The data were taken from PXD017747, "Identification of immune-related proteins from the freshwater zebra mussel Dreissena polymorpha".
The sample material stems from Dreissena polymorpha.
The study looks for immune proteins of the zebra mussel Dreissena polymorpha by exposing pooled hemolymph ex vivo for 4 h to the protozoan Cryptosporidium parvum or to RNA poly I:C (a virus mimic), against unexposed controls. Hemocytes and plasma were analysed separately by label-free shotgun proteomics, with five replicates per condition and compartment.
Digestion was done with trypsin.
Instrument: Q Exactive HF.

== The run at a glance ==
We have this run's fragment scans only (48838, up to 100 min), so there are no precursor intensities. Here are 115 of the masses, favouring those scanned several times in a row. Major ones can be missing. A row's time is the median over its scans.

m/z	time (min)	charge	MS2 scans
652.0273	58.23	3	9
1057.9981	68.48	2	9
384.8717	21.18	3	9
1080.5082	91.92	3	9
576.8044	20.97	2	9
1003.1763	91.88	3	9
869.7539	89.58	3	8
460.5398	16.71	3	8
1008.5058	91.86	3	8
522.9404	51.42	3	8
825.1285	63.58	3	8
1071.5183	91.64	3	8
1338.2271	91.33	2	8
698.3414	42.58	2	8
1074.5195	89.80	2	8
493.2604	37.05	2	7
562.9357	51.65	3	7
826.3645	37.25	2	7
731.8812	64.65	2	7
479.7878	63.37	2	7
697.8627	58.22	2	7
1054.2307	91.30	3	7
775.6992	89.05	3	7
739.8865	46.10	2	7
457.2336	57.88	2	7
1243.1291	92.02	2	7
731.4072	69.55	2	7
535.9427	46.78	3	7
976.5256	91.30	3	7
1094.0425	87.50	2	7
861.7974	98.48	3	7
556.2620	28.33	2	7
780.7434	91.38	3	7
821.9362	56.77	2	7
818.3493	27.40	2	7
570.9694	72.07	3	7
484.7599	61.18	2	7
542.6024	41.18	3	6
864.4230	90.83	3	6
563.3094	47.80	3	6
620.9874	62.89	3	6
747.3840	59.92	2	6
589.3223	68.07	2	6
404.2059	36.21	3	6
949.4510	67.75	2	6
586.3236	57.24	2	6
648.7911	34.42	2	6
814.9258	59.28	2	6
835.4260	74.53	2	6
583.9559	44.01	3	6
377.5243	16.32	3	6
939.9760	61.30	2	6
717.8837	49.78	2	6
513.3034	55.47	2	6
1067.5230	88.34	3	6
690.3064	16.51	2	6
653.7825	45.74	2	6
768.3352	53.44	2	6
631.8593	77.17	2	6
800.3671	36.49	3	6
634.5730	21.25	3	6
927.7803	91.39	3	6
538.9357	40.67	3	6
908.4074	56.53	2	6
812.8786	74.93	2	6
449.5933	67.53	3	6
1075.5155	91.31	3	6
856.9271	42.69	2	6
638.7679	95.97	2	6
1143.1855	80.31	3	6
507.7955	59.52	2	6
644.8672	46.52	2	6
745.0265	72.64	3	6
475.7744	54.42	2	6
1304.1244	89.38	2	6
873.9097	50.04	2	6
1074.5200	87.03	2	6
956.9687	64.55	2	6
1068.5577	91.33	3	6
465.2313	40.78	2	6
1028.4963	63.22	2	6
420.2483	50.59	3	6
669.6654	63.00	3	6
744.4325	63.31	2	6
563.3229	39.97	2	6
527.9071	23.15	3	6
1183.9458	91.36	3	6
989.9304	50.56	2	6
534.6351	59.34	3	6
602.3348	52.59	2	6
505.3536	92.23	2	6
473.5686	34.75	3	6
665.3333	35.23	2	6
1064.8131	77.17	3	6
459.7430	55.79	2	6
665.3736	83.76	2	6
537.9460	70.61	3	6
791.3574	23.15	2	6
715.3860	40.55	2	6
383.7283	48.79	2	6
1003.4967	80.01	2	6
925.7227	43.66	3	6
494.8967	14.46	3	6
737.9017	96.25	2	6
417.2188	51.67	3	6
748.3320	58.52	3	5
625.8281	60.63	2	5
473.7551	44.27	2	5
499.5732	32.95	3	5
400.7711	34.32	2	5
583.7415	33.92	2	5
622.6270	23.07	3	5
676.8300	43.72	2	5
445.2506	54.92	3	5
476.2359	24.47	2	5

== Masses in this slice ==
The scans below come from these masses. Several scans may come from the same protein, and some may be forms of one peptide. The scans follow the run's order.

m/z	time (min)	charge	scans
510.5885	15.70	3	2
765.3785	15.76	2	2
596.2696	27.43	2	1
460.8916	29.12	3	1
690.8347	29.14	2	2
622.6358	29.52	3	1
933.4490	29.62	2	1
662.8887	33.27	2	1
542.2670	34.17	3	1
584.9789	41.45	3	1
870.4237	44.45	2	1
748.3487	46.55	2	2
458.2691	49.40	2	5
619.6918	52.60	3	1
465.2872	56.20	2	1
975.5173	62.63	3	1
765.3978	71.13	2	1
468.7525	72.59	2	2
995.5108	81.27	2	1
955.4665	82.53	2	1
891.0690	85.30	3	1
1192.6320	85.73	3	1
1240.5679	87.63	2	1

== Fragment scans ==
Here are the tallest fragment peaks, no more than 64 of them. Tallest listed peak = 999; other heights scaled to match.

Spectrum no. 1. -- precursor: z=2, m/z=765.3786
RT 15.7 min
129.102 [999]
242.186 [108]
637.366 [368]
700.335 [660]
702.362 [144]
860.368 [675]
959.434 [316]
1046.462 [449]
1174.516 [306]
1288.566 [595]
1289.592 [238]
Annotated peaks:
m/z 700.335: y6
m/z 860.368: y7
m/z 959.434: y8
m/z 1046.462: y9
m/z 1174.516: y10
m/z 1288.566: y11
m/z 242.186: b2
Proposed peptides:
* IKNQSVC[Carbamidomethyl]PENNAR [0.99]

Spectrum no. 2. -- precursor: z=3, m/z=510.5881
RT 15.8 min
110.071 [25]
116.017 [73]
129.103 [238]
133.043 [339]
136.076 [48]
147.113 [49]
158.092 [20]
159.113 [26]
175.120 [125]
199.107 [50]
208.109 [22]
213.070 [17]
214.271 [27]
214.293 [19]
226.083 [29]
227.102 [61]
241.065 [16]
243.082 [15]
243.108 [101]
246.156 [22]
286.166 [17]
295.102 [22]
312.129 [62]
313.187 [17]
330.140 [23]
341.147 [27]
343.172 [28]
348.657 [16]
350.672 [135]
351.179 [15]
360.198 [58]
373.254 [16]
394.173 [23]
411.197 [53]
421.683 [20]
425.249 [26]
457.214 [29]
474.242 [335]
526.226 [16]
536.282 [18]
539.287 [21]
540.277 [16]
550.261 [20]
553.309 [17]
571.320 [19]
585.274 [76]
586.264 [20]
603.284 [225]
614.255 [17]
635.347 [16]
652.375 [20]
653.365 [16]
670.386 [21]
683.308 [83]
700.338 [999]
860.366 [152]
Annotated peaks:
m/z 175.120: y1
m/z 246.156: y2
m/z 360.198: y3
m/z 474.242: y4
m/z 603.284: y5
m/z 700.338: y6
m/z 350.672: y6^2
m/z 860.366: y7
m/z 571.320: b5
m/z 286.166: b5^2
m/z 670.386: b6
m/z 158.092: y1-NH3
m/z 343.172: y3-NH3
m/z 457.214: y4-NH3
m/z 585.274: y5-H2O
m/z 586.264: y5-NH3
m/z 683.308: y6-NH3
m/z 421.683: y7-H2O^2
m/z 553.309: b5-H2O
m/z 652.375: b6-H2O
m/z 653.365: b6-NH3
m/z 199.107: int PE-CO
m/z 227.102: int PE
m/z 243.108: int NQ
m/z 312.129: int NQS-H2O
m/z 330.140: int NQS
m/z 341.147: int PEN
m/z 526.226: int PENNA
m/z 133.043: imm. C(cam)
Proposed peptides:
* IKNQSVC[Carbamidomethyl]PENNAR [0.98]

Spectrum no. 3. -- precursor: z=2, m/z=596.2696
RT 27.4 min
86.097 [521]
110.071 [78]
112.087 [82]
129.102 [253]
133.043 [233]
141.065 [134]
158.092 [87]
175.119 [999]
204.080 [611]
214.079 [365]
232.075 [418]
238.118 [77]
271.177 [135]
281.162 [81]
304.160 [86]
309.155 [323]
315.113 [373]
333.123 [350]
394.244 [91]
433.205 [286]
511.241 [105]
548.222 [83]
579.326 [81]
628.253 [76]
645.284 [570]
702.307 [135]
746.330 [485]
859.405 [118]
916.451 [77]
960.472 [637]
Annotated peaks:
m/z 175.119: y1
m/z 304.160: y2
m/z 433.205: y3
m/z 548.222: y4
m/z 645.284: y5
m/z 746.330: y6
m/z 859.405: y7
m/z 960.472: y8
m/z 232.075: b2
m/z 333.123: b3
m/z 158.092: y1-NH3
m/z 628.253: y5-NH3
m/z 315.113: b3-H2O
m/z 133.043: a1
m/z 204.080: a2
m/z 86.097: imm. L/I
m/z 112.087: imm. R-NH3
Proposed peptides:
* C[Carbamidomethyl]ATITPDEER [0.99]

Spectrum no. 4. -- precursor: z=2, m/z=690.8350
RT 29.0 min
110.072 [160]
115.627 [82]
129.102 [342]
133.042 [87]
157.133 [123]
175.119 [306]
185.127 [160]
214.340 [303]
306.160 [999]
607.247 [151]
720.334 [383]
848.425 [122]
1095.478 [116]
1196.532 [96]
Annotated peaks:
m/z 175.119: y1
m/z 306.160: y2
m/z 607.247: y5
m/z 720.334: y6
m/z 848.425: y7
m/z 1095.478: y9
m/z 1196.532: y10
m/z 185.127: b2
m/z 157.133: a2
m/z 133.042: imm. C(cam)
Proposed peptides:
* IATSC[Carbamidomethyl]KIEGDMR [0.99]

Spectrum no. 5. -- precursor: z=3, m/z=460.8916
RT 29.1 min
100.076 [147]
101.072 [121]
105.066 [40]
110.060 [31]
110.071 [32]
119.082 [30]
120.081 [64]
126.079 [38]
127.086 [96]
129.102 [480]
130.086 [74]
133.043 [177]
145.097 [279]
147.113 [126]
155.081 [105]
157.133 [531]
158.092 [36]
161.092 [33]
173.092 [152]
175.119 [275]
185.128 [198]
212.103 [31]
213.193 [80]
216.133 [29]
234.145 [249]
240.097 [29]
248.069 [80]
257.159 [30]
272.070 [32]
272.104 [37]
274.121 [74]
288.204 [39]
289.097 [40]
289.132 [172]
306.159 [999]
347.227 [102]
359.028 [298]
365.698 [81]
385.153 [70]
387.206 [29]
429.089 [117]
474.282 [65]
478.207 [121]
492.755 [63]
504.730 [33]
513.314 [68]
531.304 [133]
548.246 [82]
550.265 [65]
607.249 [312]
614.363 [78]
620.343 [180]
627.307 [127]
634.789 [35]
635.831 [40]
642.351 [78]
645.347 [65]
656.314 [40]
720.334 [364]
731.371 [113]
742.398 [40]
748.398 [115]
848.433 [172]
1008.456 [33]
Same neutral mass as scan 4, in a different charge state and at about the same time. The peaks in common include that scan's b2, y1, y2, y5, y6 and y7.
Annotated peaks:
m/z 175.119: y1
m/z 306.159: y2
m/z 478.207: y4
m/z 607.249: y5
m/z 720.334: y6
m/z 848.433: y7
m/z 1008.456: y8
m/z 504.730: y8^2
m/z 548.246: y9^2
m/z 185.128: b2
m/z 158.092: y1-NH3
m/z 289.132: y2-NH3
m/z 157.133: a2
m/z 145.097: int AT-CO
m/z 155.081: int AT-H2O
m/z 173.092: int AT
m/z 248.069: int SC[Carbamidomethyl]
m/z 133.043: imm. C(cam)
Proposed peptides:
* IATSC[Carbamidomethyl]KIEGDMR [0.99]

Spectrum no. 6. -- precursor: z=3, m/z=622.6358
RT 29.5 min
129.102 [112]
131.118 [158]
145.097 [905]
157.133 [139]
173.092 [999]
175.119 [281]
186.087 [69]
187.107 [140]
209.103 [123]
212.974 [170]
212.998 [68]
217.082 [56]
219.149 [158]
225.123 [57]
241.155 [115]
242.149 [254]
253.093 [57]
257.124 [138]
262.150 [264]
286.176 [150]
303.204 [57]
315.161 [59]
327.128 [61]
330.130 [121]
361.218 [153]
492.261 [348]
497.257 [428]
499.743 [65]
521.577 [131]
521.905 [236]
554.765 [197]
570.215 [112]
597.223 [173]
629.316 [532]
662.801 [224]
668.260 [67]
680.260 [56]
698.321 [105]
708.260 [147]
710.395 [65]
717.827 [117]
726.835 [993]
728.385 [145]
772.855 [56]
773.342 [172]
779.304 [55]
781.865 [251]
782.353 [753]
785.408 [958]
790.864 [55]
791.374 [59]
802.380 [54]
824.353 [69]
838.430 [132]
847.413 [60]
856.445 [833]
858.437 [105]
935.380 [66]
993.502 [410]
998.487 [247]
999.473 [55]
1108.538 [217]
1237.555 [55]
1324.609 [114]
Annotated peaks:
m/z 175.119: y1
m/z 262.150: y2
m/z 361.218: y3
m/z 492.261: y4
m/z 315.161: y5^2
m/z 728.385: y6
m/z 785.408: y7
m/z 856.445: y8
m/z 993.502: y9
m/z 497.257: y9^2
m/z 1108.538: y10
m/z 554.765: y10^2
m/z 1237.555: y11
m/z 1324.609: y12
m/z 662.801: y12^2
m/z 698.321: y13^2
m/z 726.835: y14^2
m/z 790.864: y15^2
m/z 847.413: y16^2
m/z 173.092: b2
m/z 286.176: b3
m/z 629.316: b7
m/z 838.430: y8-H2O
m/z 717.827: y14-H2O^2
m/z 781.865: y15-H2O^2
m/z 782.353: y15-NH3^2
m/z 145.097: a2
m/z 186.087: int QG
m/z 187.107: int VS
m/z 209.103: int HA
m/z 217.082: int SE
m/z 242.149: int IQ
m/z 253.093: int DH
m/z 257.124: int QGA
Proposed peptides:
* TAIQGASEDHAGVHMVSR [0.99]

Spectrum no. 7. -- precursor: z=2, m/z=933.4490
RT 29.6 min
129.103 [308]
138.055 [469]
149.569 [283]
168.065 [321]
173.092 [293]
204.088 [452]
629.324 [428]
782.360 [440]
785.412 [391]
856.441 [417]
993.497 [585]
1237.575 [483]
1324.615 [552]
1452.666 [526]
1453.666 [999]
Same neutral mass as scan 6, at another charge and at about the same time. Recurring here: that scan's b2, b7, y7, y8, y9 and y12.
Annotated peaks:
m/z 785.412: y7
m/z 856.441: y8
m/z 993.497: y9
m/z 1324.615: y12
m/z 1452.666: y14
m/z 173.092: b2
m/z 629.324: b7
m/z 1237.575: b13
m/z 782.360: y15-NH3^2
Proposed peptides:
* TAIQGASEDHAGVHMVSR [0.90]

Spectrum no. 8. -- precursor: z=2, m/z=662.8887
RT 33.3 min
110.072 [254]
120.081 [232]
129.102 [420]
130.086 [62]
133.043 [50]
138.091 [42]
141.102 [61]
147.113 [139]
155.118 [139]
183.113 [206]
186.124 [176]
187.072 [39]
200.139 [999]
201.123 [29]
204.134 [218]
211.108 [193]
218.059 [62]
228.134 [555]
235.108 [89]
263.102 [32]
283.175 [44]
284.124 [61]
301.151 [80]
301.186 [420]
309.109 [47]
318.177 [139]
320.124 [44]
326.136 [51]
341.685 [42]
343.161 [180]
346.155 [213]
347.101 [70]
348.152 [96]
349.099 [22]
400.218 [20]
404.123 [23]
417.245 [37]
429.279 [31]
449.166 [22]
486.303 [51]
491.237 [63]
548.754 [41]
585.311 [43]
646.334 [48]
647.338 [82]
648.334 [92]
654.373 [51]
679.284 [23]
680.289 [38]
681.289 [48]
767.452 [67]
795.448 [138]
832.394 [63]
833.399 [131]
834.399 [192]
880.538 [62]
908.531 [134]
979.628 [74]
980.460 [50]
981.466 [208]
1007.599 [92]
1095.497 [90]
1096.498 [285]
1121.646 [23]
Annotated peaks:
m/z 147.113: y1
m/z 204.134: y2
m/z 318.177: y3
m/z 417.245: y4
m/z 585.311: b5
m/z 341.685: b6^2
m/z 795.448: b7
m/z 908.531: b8
m/z 1007.599: b9
m/z 1121.646: b10
m/z 129.102: y1-H2O
m/z 130.086: y1-NH3
m/z 186.124: y2-H2O
m/z 301.151: y3-NH3
m/z 400.218: y4-NH3
m/z 767.452: a7
m/z 880.538: a8
m/z 654.373: precursor-NH3^2
Proposed peptides:
* NRVNTPILVNGK [0.98]
Likely also present: NIDFGEC[Carbamidomethyl]GKPGK, charge 2, m/z 661.31; its peaks: b2 228.134, y3 301.186, b3 343.161, y4 429.279, y5 486.303, y6 646.334, y8 832.394

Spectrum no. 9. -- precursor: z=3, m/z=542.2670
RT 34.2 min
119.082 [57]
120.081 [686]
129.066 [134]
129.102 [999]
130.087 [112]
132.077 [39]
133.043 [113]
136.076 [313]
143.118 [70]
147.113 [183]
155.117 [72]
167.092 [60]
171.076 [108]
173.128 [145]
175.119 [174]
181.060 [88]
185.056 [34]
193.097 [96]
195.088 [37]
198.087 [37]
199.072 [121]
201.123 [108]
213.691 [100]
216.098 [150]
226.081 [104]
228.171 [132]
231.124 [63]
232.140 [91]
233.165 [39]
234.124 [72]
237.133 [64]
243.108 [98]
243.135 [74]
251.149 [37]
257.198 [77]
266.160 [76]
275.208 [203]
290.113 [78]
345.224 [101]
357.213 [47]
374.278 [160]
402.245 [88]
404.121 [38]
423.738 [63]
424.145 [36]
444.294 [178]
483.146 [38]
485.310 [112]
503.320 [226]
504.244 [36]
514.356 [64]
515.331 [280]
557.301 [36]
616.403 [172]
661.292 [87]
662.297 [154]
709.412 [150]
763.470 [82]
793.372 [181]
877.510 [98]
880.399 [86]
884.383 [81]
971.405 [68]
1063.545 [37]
Annotated peaks:
m/z 147.113: y1
m/z 275.208: y2
m/z 374.278: y3
m/z 503.320: y4
m/z 616.403: y5
m/z 763.470: y6
m/z 877.510: y7
m/z 216.098: b2
m/z 129.102: y1-H2O
m/z 130.087: y1-NH3
m/z 257.198: y2-H2O
m/z 485.310: y4-H2O
m/z 198.087: b2-H2O
m/z 199.072: b2-NH3
m/z 357.213: int EVK
m/z 404.121: int NC[Carbamidomethyl]E
m/z 504.244: int ENFL
m/z 120.081: imm. F
m/z 133.043: imm. C(cam)
Proposed peptides:
* TNQNC[Carbamidomethyl]ENFLEVKK isolated at M+1 [0.90]
* TNQNC[Carbamidomethyl]ENFIEVKK isolated at M+1 [0.10]

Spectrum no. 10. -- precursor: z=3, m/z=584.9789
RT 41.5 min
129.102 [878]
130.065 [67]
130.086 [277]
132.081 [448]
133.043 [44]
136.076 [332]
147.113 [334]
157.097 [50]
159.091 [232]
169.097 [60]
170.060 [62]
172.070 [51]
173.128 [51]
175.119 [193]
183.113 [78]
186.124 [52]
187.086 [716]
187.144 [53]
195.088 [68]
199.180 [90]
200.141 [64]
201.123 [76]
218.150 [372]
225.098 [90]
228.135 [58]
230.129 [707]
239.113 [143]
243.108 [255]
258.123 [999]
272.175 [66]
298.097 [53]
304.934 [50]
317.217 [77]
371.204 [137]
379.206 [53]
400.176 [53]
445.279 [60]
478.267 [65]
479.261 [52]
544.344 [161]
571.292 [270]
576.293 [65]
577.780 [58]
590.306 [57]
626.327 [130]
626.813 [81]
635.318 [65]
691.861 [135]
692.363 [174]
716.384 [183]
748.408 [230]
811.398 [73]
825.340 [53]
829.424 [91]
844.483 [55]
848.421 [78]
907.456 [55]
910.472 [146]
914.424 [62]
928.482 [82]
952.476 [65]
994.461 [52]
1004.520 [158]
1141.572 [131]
Annotated peaks:
m/z 147.113: y1
m/z 218.150: y2
m/z 317.217: y3
m/z 445.279: y5
m/z 544.344: y6
m/z 716.384: y8
m/z 844.483: y9
m/z 1004.520: y10
m/z 1141.572: y11
m/z 571.292: y11^2
m/z 635.318: y12^2
m/z 691.861: y13^2
m/z 748.408: y14^2
m/z 258.123: b2
m/z 371.204: b3
m/z 129.102: y1-H2O
m/z 130.086: y1-NH3
m/z 200.141: y2-H2O
m/z 201.123: y2-NH3
m/z 626.327: y12-H2O^2
m/z 626.813: y12-NH3^2
m/z 230.129: a2
m/z 157.097: int VG
m/z 186.124: int KG
m/z 228.135: int VGA
m/z 298.097: int HC[Carbamidomethyl]
m/z 379.206: int LQH
m/z 133.043: imm. C(cam)
m/z 159.091: imm. W
m/z 692.363: y13^2 iso1
Proposed peptides:
* AWLLQHC[Carbamidomethyl]KGDVGAVAK [0.99]

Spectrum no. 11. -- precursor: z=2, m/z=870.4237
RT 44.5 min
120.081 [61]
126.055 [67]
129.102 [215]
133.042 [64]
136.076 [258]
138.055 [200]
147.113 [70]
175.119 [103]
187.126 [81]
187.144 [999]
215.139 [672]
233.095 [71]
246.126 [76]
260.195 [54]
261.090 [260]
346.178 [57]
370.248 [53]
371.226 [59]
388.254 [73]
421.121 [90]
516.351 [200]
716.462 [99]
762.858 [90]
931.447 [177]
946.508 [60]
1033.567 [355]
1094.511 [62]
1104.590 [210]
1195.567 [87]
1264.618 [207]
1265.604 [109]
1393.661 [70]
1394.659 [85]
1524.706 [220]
Annotated peaks:
m/z 147.113: y1
m/z 260.195: y2
m/z 388.254: y3
m/z 516.351: y4
m/z 716.462: y6
m/z 946.508: y8
m/z 1033.567: y9
m/z 1104.590: y10
m/z 1264.618: y11
m/z 1393.661: y12
m/z 1524.706: y13
m/z 762.858: y13^2
m/z 215.139: b2
m/z 346.178: b3
m/z 129.102: y1-H2O
m/z 371.226: y3-NH3
m/z 187.144: a2
m/z 233.095: int ME-CO
m/z 261.090: int ME
m/z 421.121: int MEC[Carbamidomethyl]
m/z 133.042: imm. C(cam)
m/z 1394.659: y12 iso1
Proposed peptides:
* TIMEC[Carbamidomethyl]ASDDSIKQIK isolated at M+1 [0.99]

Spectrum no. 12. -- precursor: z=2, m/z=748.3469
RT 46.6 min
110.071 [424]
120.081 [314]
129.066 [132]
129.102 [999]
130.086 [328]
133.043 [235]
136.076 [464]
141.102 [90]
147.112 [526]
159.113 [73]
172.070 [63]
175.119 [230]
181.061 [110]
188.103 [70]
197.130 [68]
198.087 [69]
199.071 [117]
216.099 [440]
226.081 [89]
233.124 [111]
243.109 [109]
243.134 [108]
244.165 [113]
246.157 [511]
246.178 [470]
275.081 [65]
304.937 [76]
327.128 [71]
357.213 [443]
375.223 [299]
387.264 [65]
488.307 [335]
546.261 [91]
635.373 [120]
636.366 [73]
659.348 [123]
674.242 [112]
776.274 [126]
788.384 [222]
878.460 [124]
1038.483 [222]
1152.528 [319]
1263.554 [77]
Annotated peaks:
m/z 147.112: y1
m/z 246.178: y2
m/z 375.223: y3
m/z 488.307: y4
m/z 635.373: y5
m/z 878.460: y7
m/z 1038.483: y8
m/z 1152.528: y9
m/z 216.099: b2
m/z 129.102: y1-H2O
m/z 130.086: y1-NH3
m/z 357.213: y3-H2O
m/z 1263.554: y10-NH3
m/z 198.087: b2-H2O
m/z 199.071: b2-NH3
m/z 327.128: b3-NH3
m/z 188.103: a2
m/z 243.109: int NQ
m/z 243.134: int LE
m/z 275.081: int NC[Carbamidomethyl]
m/z 120.081: imm. F
m/z 133.043: imm. C(cam)
Proposed peptides:
* TNQNC[Carbamidomethyl]ENFLEVK [0.85]
* TNQNC[Carbamidomethyl]ENFIEVK [0.15]

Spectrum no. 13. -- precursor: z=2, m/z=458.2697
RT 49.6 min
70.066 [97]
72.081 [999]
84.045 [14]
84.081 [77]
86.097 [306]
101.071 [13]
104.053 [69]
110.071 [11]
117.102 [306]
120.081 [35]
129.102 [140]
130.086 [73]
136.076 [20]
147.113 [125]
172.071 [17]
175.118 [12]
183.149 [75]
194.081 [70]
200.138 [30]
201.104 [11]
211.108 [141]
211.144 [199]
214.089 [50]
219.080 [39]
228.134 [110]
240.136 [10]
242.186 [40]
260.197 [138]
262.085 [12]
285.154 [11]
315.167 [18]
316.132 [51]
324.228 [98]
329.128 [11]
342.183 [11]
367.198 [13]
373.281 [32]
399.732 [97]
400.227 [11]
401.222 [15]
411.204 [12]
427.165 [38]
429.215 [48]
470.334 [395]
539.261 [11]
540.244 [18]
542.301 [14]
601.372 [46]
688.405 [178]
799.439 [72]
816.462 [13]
Annotated peaks:
m/z 147.113: y1
m/z 260.197: y2
m/z 373.281: y3
m/z 470.334: y4
m/z 601.372: y5
m/z 688.405: y6
m/z 816.462: y7
m/z 228.134: b2
m/z 315.167: b3
m/z 129.102: y1-H2O
m/z 130.086: y1-NH3
m/z 242.186: y2-H2O
m/z 799.439: y7-NH3
m/z 399.732: y7-H2O^2
m/z 400.227: y7-NH3^2
m/z 211.108: b2-NH3
m/z 200.138: a2
m/z 183.149: int PL-CO
m/z 211.144: int PL
m/z 219.080: int SM
m/z 316.132: int SMP
m/z 324.228: int PLL
m/z 342.183: int MPL
m/z 429.215: int SMPL
m/z 70.066: imm. P
m/z 72.081: imm. V
m/z 84.045: imm. Q-NH3
m/z 84.081: imm. K-NH3
m/z 86.097: imm. L/I
m/z 101.071: imm. Q
m/z 104.053: imm. M
Proposed peptides:
* VQSMPLLK [0.99]

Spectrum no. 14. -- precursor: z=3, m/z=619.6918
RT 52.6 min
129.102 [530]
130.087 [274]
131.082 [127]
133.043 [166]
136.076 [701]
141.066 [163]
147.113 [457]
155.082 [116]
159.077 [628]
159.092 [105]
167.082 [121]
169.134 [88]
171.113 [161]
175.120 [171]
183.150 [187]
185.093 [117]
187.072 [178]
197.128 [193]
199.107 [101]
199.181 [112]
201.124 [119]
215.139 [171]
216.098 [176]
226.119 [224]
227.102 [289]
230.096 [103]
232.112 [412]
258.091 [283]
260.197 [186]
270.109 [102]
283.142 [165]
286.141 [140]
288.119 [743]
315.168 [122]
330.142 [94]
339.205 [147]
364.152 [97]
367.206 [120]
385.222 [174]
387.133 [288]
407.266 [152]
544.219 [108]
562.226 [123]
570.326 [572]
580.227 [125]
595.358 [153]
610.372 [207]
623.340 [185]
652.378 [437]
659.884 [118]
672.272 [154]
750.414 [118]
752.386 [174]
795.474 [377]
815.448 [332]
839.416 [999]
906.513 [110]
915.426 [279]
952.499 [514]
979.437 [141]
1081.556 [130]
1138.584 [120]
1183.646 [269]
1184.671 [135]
Annotated peaks:
m/z 147.113: y1
m/z 570.326: y6
m/z 795.474: y8
m/z 659.884: y13^2
m/z 339.205: b3
m/z 750.414: b7
m/z 129.102: y1-H2O
m/z 130.087: y1-NH3
m/z 906.513: y9-NH3
m/z 815.448: y16-NH3^2
m/z 183.150: a2
Proposed peptides:
* LPQLSPNLAQPKPPTAGK [0.90]
Likely also present: TGEISESEFIK, charge 2, m/z 620.31; its peaks: b2 159.077, y2 260.197, b3 288.119, y3 407.266, y5 623.340, y6 752.386, y7 839.416, y8 952.499

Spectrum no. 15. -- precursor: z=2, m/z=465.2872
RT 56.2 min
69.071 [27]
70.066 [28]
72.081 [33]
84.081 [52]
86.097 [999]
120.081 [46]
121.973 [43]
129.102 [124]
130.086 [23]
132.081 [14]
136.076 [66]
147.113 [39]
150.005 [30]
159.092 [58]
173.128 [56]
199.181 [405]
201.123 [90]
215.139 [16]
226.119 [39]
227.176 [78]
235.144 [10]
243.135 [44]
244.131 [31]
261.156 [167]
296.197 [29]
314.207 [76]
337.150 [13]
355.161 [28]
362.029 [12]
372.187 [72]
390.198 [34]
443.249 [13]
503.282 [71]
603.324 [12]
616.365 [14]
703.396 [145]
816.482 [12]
Annotated peaks:
m/z 147.113: y1
m/z 261.156: y2
m/z 390.198: y3
m/z 503.282: y4
m/z 616.365: y5
m/z 703.396: y6
m/z 816.482: y7
m/z 227.176: b2
m/z 314.207: b3
m/z 129.102: y1-H2O
m/z 130.086: y1-NH3
m/z 244.131: y2-NH3
m/z 372.187: y3-H2O
m/z 296.197: b3-H2O
m/z 199.181: a2
m/z 173.128: int IS-CO
m/z 201.123: int IS
m/z 215.139: int LE-CO
m/z 243.135: int LE
m/z 443.249: int SLLE
m/z 84.081: imm. K-NH3
m/z 86.097: imm. L/I
Proposed peptides:
* IISLLENK [0.99]

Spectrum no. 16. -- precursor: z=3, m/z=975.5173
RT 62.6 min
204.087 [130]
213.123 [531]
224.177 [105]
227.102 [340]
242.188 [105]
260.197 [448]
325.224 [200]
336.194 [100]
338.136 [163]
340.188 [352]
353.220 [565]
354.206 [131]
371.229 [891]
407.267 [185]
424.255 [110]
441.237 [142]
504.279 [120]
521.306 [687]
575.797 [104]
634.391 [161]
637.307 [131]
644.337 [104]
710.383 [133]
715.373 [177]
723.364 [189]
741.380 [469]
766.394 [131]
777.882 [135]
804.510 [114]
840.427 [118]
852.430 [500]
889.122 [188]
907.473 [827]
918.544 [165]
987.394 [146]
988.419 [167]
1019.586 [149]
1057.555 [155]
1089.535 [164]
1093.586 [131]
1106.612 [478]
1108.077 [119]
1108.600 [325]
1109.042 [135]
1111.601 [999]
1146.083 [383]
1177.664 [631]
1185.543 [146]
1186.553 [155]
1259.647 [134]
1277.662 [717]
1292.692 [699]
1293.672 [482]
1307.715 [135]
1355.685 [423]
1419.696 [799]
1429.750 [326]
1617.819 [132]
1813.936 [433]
Annotated peaks:
m/z 260.197: y2
m/z 407.267: y3
m/z 521.306: y4
m/z 634.391: y5
m/z 804.510: y7
m/z 918.544: y8
m/z 1019.586: y9
m/z 1106.612: y10
m/z 1177.664: y11
m/z 1292.692: y12
m/z 1429.750: y13
m/z 715.373: y13^2
m/z 1617.819: y15
m/z 1813.936: y17
m/z 907.473: y17^2
m/z 1057.555: y20^2
m/z 1108.077: y21^2
m/z 1277.662: y24^2
m/z 242.188: b2
m/z 371.229: b3
m/z 1111.601: b10
m/z 1307.715: b12
m/z 1089.535: b21^2
m/z 1146.083: b22^2
m/z 1259.647: b24^2
m/z 504.279: y4-NH3
m/z 224.177: b2-H2O
m/z 353.220: b3-H2O
m/z 354.206: b3-NH3
m/z 1093.586: b10-H2O
m/z 227.102: int EP
m/z 340.188: int IEP
m/z 441.237: int PELT
Proposed peptides:
* KIEPELTGKDPVSTHDASTNGLINFIK [0.99]

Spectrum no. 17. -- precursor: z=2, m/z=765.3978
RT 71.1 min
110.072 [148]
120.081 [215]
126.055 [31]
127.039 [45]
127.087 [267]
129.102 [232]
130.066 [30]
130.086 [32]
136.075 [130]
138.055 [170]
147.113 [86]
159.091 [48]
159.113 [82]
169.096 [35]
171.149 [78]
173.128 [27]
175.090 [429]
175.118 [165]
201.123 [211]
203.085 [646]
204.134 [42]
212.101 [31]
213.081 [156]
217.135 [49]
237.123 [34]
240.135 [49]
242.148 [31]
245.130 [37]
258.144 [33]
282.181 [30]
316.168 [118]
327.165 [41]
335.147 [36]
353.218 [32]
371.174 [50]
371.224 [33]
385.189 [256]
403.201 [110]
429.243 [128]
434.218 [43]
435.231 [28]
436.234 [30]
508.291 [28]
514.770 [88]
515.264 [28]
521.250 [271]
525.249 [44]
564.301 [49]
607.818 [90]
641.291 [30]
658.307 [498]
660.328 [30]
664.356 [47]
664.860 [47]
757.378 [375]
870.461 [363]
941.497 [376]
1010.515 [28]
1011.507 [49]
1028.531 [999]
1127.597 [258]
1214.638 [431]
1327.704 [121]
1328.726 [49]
Annotated peaks:
m/z 175.118: y1
m/z 335.147: y2
m/z 434.218: y3
m/z 521.250: y4
m/z 658.307: y5
m/z 757.378: y6
m/z 870.461: y7
m/z 941.497: y8
m/z 1028.531: y9
m/z 514.770: y9^2
m/z 1127.597: y10
m/z 564.301: y10^2
m/z 1214.638: y11
m/z 607.818: y11^2
m/z 1327.704: y12
m/z 664.356: y12^2
m/z 203.085: b2
m/z 316.168: b3
m/z 403.201: b4
m/z 1010.515: y9-H2O
m/z 1011.507: y9-NH3
m/z 385.189: b4-H2O
m/z 175.090: a2
m/z 173.128: int LS-CO
m/z 201.123: int LS
m/z 217.135: int ML-CO
m/z 240.135: int VSA-H2O
m/z 245.130: int ML
m/z 258.144: int VSA
m/z 110.072: imm. H
m/z 664.860: y12^2 iso1
Proposed peptides:
* AMLSVSALVHSVC[Carbamidomethyl]R [0.99]

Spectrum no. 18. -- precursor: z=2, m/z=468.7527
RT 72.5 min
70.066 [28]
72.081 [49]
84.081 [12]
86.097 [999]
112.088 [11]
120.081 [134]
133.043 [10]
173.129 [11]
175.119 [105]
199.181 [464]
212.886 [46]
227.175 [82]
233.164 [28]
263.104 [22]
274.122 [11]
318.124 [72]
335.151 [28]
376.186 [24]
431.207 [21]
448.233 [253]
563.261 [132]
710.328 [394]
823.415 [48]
Annotated peaks:
m/z 175.119: y1
m/z 335.151: y2
m/z 448.233: y3
m/z 563.261: y4
m/z 710.328: y5
m/z 823.415: y6
m/z 227.175: b2
m/z 318.124: y2-NH3
m/z 431.207: y3-NH3
m/z 199.181: a2
m/z 263.104: int FD
m/z 274.122: int LC[Carbamidomethyl]
m/z 376.186: int LFD
m/z 86.097: imm. L/I
m/z 112.088: imm. R-NH3
m/z 120.081: imm. F
m/z 133.043: imm. C(cam)
Proposed peptides:
* LLFDLC[Carbamidomethyl]R [0.99]

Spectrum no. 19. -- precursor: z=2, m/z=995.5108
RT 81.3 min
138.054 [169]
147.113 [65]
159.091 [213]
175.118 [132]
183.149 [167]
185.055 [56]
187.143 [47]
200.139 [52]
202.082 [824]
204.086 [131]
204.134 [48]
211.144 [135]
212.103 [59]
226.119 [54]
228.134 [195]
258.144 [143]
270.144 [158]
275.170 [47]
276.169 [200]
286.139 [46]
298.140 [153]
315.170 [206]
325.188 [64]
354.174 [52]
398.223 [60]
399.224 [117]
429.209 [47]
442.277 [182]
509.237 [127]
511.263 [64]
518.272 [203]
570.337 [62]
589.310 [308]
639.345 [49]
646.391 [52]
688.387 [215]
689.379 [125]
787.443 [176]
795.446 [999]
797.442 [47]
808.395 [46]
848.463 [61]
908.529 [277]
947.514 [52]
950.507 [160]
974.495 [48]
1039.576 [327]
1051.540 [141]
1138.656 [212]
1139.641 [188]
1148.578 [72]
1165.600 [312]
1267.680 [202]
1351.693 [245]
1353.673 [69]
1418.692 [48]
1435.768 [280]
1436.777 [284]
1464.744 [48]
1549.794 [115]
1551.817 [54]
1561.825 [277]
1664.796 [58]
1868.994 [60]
Annotated peaks:
m/z 147.113: y1
m/z 275.170: y2
m/z 518.272: y4
m/z 589.310: y5
m/z 688.387: y6
m/z 787.443: y7
m/z 950.507: y8
m/z 1051.540: y9
m/z 1165.600: y10
m/z 1351.693: y11
m/z 1464.744: y12
m/z 1561.825: y13
m/z 202.082: b2
m/z 315.170: b3
m/z 429.209: b4
m/z 639.345: b6
m/z 258.144: y2-NH3
m/z 1148.578: y10-NH3
m/z 185.055: b2-NH3
m/z 298.140: b3-NH3
m/z 509.237: b5-NH3
m/z 808.395: b7-NH3
m/z 183.149: int PL-CO
m/z 200.139: int NI-CO
m/z 211.144: int PL
m/z 212.103: int NP
m/z 228.134: int NI
m/z 325.188: int INP
m/z 511.263: int NPLW
m/z 159.091: imm. W
Proposed peptides:
* SNINPLWNTYVVAGWQK [0.99]

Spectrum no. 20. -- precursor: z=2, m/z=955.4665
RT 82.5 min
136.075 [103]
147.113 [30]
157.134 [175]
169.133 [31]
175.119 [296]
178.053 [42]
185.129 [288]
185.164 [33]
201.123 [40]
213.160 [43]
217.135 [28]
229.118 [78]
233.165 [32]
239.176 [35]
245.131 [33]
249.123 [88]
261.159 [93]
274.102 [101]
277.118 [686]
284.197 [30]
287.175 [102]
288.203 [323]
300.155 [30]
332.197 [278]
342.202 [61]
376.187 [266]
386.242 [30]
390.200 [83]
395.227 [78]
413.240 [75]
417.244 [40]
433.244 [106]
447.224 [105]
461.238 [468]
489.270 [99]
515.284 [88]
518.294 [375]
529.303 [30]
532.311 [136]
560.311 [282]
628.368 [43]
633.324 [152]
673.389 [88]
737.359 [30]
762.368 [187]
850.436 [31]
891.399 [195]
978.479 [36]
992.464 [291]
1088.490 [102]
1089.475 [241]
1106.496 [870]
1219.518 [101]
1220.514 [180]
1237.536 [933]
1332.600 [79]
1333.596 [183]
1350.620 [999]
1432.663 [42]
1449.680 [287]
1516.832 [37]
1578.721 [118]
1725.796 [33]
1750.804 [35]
Annotated peaks:
m/z 175.119: y1
m/z 288.203: y2
m/z 518.294: y4
m/z 633.324: y5
m/z 762.368: y6
m/z 891.399: y7
m/z 992.464: y8
m/z 1106.496: y9
m/z 1237.536: y10
m/z 1350.620: y11
m/z 1449.680: y12
m/z 1578.721: y13
m/z 1725.796: y14
m/z 185.129: b2
m/z 332.197: b3
m/z 461.238: b4
m/z 560.311: b5
m/z 673.389: b6
m/z 1088.490: y9-H2O
m/z 1089.475: y9-NH3
m/z 1219.518: y10-H2O
m/z 1220.514: y10-NH3
m/z 1332.600: y11-H2O
m/z 1333.596: y11-NH3
m/z 1432.663: y12-NH3
m/z 157.134: a2
m/z 433.244: a4
m/z 532.311: a5
m/z 185.164: int VL-CO
m/z 201.123: int EV-CO
m/z 213.160: int VL
m/z 217.135: int LM-CO
m/z 229.118: int EV
m/z 233.165: int LF-CO
m/z 245.131: int LM
m/z 249.123: int FE-CO
m/z 261.159: int LF
m/z 277.118: int FE
m/z 342.202: int EVL
m/z 376.187: int FEV
m/z 390.200: int LFE
m/z 489.270: int LFEV
Proposed peptides:
* ALFEVLMNTEEDSE[Methyl]IR [0.60]
* ALFEVLMNTEED[Methyl]SEIR [0.10]
* other [0.30]

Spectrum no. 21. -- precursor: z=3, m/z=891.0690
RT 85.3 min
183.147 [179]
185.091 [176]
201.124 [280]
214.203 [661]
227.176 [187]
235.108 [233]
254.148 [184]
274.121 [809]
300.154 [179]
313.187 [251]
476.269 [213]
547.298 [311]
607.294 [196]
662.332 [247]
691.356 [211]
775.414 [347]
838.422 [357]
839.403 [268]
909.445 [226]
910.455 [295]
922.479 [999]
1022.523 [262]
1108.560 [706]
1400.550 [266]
Annotated peaks:
m/z 476.269: y4
m/z 547.298: y5
m/z 662.332: y6
m/z 775.414: y7
m/z 922.479: y8
m/z 1108.560: y9
m/z 839.403: y13^2
m/z 1400.550: b11
m/z 185.091: b2-H2O
m/z 300.154: int LDA
Proposed peptides:
* TTEYNDRNDQYYWFLDALGMR [0.90]

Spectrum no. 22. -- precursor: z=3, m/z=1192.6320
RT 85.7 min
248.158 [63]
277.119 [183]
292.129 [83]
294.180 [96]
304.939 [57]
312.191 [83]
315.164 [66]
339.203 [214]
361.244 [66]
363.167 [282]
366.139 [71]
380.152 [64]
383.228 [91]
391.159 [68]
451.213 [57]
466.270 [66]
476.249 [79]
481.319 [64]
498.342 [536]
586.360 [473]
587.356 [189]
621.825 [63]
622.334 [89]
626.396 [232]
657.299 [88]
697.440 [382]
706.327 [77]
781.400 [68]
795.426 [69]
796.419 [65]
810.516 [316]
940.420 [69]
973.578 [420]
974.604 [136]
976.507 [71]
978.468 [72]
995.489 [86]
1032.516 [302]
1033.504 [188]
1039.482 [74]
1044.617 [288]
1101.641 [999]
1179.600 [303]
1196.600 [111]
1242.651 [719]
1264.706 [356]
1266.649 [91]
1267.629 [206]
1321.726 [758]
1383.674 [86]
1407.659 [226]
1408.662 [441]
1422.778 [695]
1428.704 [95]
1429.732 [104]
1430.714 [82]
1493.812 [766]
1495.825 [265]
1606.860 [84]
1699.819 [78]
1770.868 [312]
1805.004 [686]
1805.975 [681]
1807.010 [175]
Annotated peaks:
m/z 498.342: y4
m/z 626.396: y5
m/z 697.440: y6
m/z 810.516: y7
m/z 973.578: y8
m/z 1044.617: y9
m/z 1101.641: y10
m/z 1264.706: y11
m/z 1321.726: y12
m/z 1422.778: y13
m/z 1493.812: y14
m/z 1805.004: y17
m/z 391.159: b4
m/z 1179.600: b11
m/z 1699.819: b16
m/z 1770.868: b17
m/z 481.319: y4-NH3
m/z 795.426: y15-NH3^2
m/z 706.327: b7-H2O
m/z 1032.516: b20-H2O^2
m/z 1430.714: b28-H2O^2
m/z 363.167: a4
m/z 292.129: int YQ
m/z 294.180: int PTI-H2O
m/z 312.191: int PTI
m/z 339.203: int QPL
m/z 383.228: int APTI
m/z 476.249: int YIAQ
Proposed peptides:
* GEGFLGYVDKIGTAYQAPTIATGYGAYIAQPLLR isolated at M+1 [0.90]

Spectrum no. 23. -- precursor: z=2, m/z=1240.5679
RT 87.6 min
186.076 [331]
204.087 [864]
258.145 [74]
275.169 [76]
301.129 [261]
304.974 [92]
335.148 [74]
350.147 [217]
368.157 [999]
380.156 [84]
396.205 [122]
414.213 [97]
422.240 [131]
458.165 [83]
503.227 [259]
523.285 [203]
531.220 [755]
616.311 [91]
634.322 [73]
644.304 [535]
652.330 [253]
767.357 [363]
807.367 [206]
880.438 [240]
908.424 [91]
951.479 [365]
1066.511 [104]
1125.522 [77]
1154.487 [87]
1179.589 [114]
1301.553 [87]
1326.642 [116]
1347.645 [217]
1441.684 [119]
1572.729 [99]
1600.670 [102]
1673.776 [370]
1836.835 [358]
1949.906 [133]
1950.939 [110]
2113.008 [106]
Annotated peaks:
m/z 275.169: y2
m/z 422.240: y3
m/z 523.285: y4
m/z 652.330: y5
m/z 767.357: y6
m/z 880.438: y7
m/z 951.479: y8
m/z 1066.511: y9
m/z 1179.589: y10
m/z 1326.642: y11
m/z 1441.684: y12
m/z 1572.729: y13
m/z 1673.776: y14
m/z 1836.835: y15
m/z 1949.906: y16
m/z 2113.008: y17
m/z 1125.522: y18^2
m/z 368.157: b3
m/z 531.220: b4
m/z 644.304: b5
m/z 807.367: b6
m/z 908.424: b7
m/z 1154.487: b9
m/z 1301.553: b10
m/z 258.145: y2-NH3
m/z 634.322: y5-H2O
m/z 350.147: b3-H2O
m/z 503.227: a4
m/z 616.311: a5
m/z 301.129: int HY
m/z 414.213: int HYL
Proposed peptides:
* TEHYLYTMDFLDAIDETFQK [0.99]

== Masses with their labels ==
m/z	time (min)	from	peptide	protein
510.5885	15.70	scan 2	IKNQSVC[Carbamidomethyl]PENNAR	Vitellogenin domain-containing protein (A0A9D3YGL5)
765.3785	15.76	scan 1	IKNQSVC[Carbamidomethyl]PENNAR	Vitellogenin domain-containing protein (A0A9D3YGL5)
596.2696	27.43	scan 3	C[Carbamidomethyl]ATITPDEER	Isocitrate dehydrogenase [NADP] (A0A9D4NM55)
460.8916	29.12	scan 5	IATSC[Carbamidomethyl]KIEGDMR	Vitellogenin domain-containing protein (A0A9D3YGL5)
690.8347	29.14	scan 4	IATSC[Carbamidomethyl]KIEGDMR	Vitellogenin domain-containing protein (A0A9D3YGL5)
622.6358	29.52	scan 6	TAIQGASEDHAGVHMVSR	Vitellogenin domain-containing protein (A0A9D3YGL5)
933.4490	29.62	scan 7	TAIQGASEDHAGVHMVSR	Vitellogenin domain-containing protein (A0A9D3YGL5)
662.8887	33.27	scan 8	NRVNTPILVNGK	Glucose-6-phosphate isomerase (A0A9D4E2K9)
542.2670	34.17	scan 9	TNQNC[Carbamidomethyl]ENFLEVKK isolated at M+1	Vitellogenin domain-containing protein (A0A9D3YGL5)
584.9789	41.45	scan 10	AWLLQHC[Carbamidomethyl]KGDVGAVAK	Glucose-6-phosphate isomerase (A0A9D4E2K9)
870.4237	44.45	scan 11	TIMEC[Carbamidomethyl]ASDDSIKQIK isolated at M+1	Vitellogenin domain-containing protein (A0A9D3YGL5)
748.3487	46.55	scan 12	TNQNC[Carbamidomethyl]ENFLEVK	Vitellogenin domain-containing protein (A0A9D3YGL5)
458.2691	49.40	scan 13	VQSMPLLK	Vitellogenin domain-containing protein (A0A9D3YGL5)
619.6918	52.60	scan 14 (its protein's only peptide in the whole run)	LPQLSPNLAQPKPPTAGK	Uncharacterized protein (A0A9D4EH01) (rests on one peptide)
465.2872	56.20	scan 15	IISLLENK	Vitellogenin domain-containing protein (A0A9D3YGL5)
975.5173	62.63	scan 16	KIEPELTGKDPVSTHDASTNGLINFIK	Glucose-6-phosphate isomerase (A0A9D4E2K9)
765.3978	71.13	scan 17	AMLSVSALVHSVC[Carbamidomethyl]R	Vitellogenin domain-containing protein (A0A9D3YGL5)
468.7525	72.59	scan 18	LLFDLC[Carbamidomethyl]R	Glucose-6-phosphate isomerase (A0A9D4E2K9)
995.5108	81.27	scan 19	SNINPLWNTYVVAGWQK	Proteasome subunit beta (A0A9D3YU37)
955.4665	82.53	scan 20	ALFEVLMNTEEDSE[Methyl]IR (uncertain)	Vitellogenin domain-containing protein (A0A9D3YGL5), if the peptide is right
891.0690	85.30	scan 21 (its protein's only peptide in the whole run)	TTEYNDRNDQYYWFLDALGMR	glutamate--tRNA ligase (A0A9D4LF73) (rests on one peptide)
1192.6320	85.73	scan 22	GEGFLGYVDKIGTAYQAPTIATGYGAYIAQPLLR isolated at M+1	Proteasome subunit beta (A0A9D3YU37)
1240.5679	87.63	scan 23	TEHYLYTMDFLDAIDETFQK	Isocitrate dehydrogenase [NADP] (A0A9D4NM55)

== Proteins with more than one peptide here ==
- Scans 1, 2, 4, 5, 6, 7, 9, 11, 12, 13, 15 and 17: 9 peptides of Vitellogenin domain-containing protein (DPMN_085284, A0A9D3YGL5). These scans cover residues 57-74, 221-228, 355-367, 436-482 and 557-571 of its 1638 residues. Scan 20 may belong here too.
- Scans 3 and 23: 2 peptides of Isocitrate dehydrogenase [NADP] (DPMN_020982, A0A9D4NM55). These scans cover residues 111-120 and 425-444 of its 448 residues.
- Scans 8, 10, 16 and 18: 4 peptides of Glucose-6-phosphate isomerase (DPMN_173383, A0A9D4E2K9). These scans cover residues 72-78, 110-121, 231-246 and 529-555 of its 559 residues.
- Scans 19 and 22: 2 peptides of Proteasome subunit beta (DPMN_066479, A0A9D3YU37). These scans cover residues 137-187 of its 255 residues.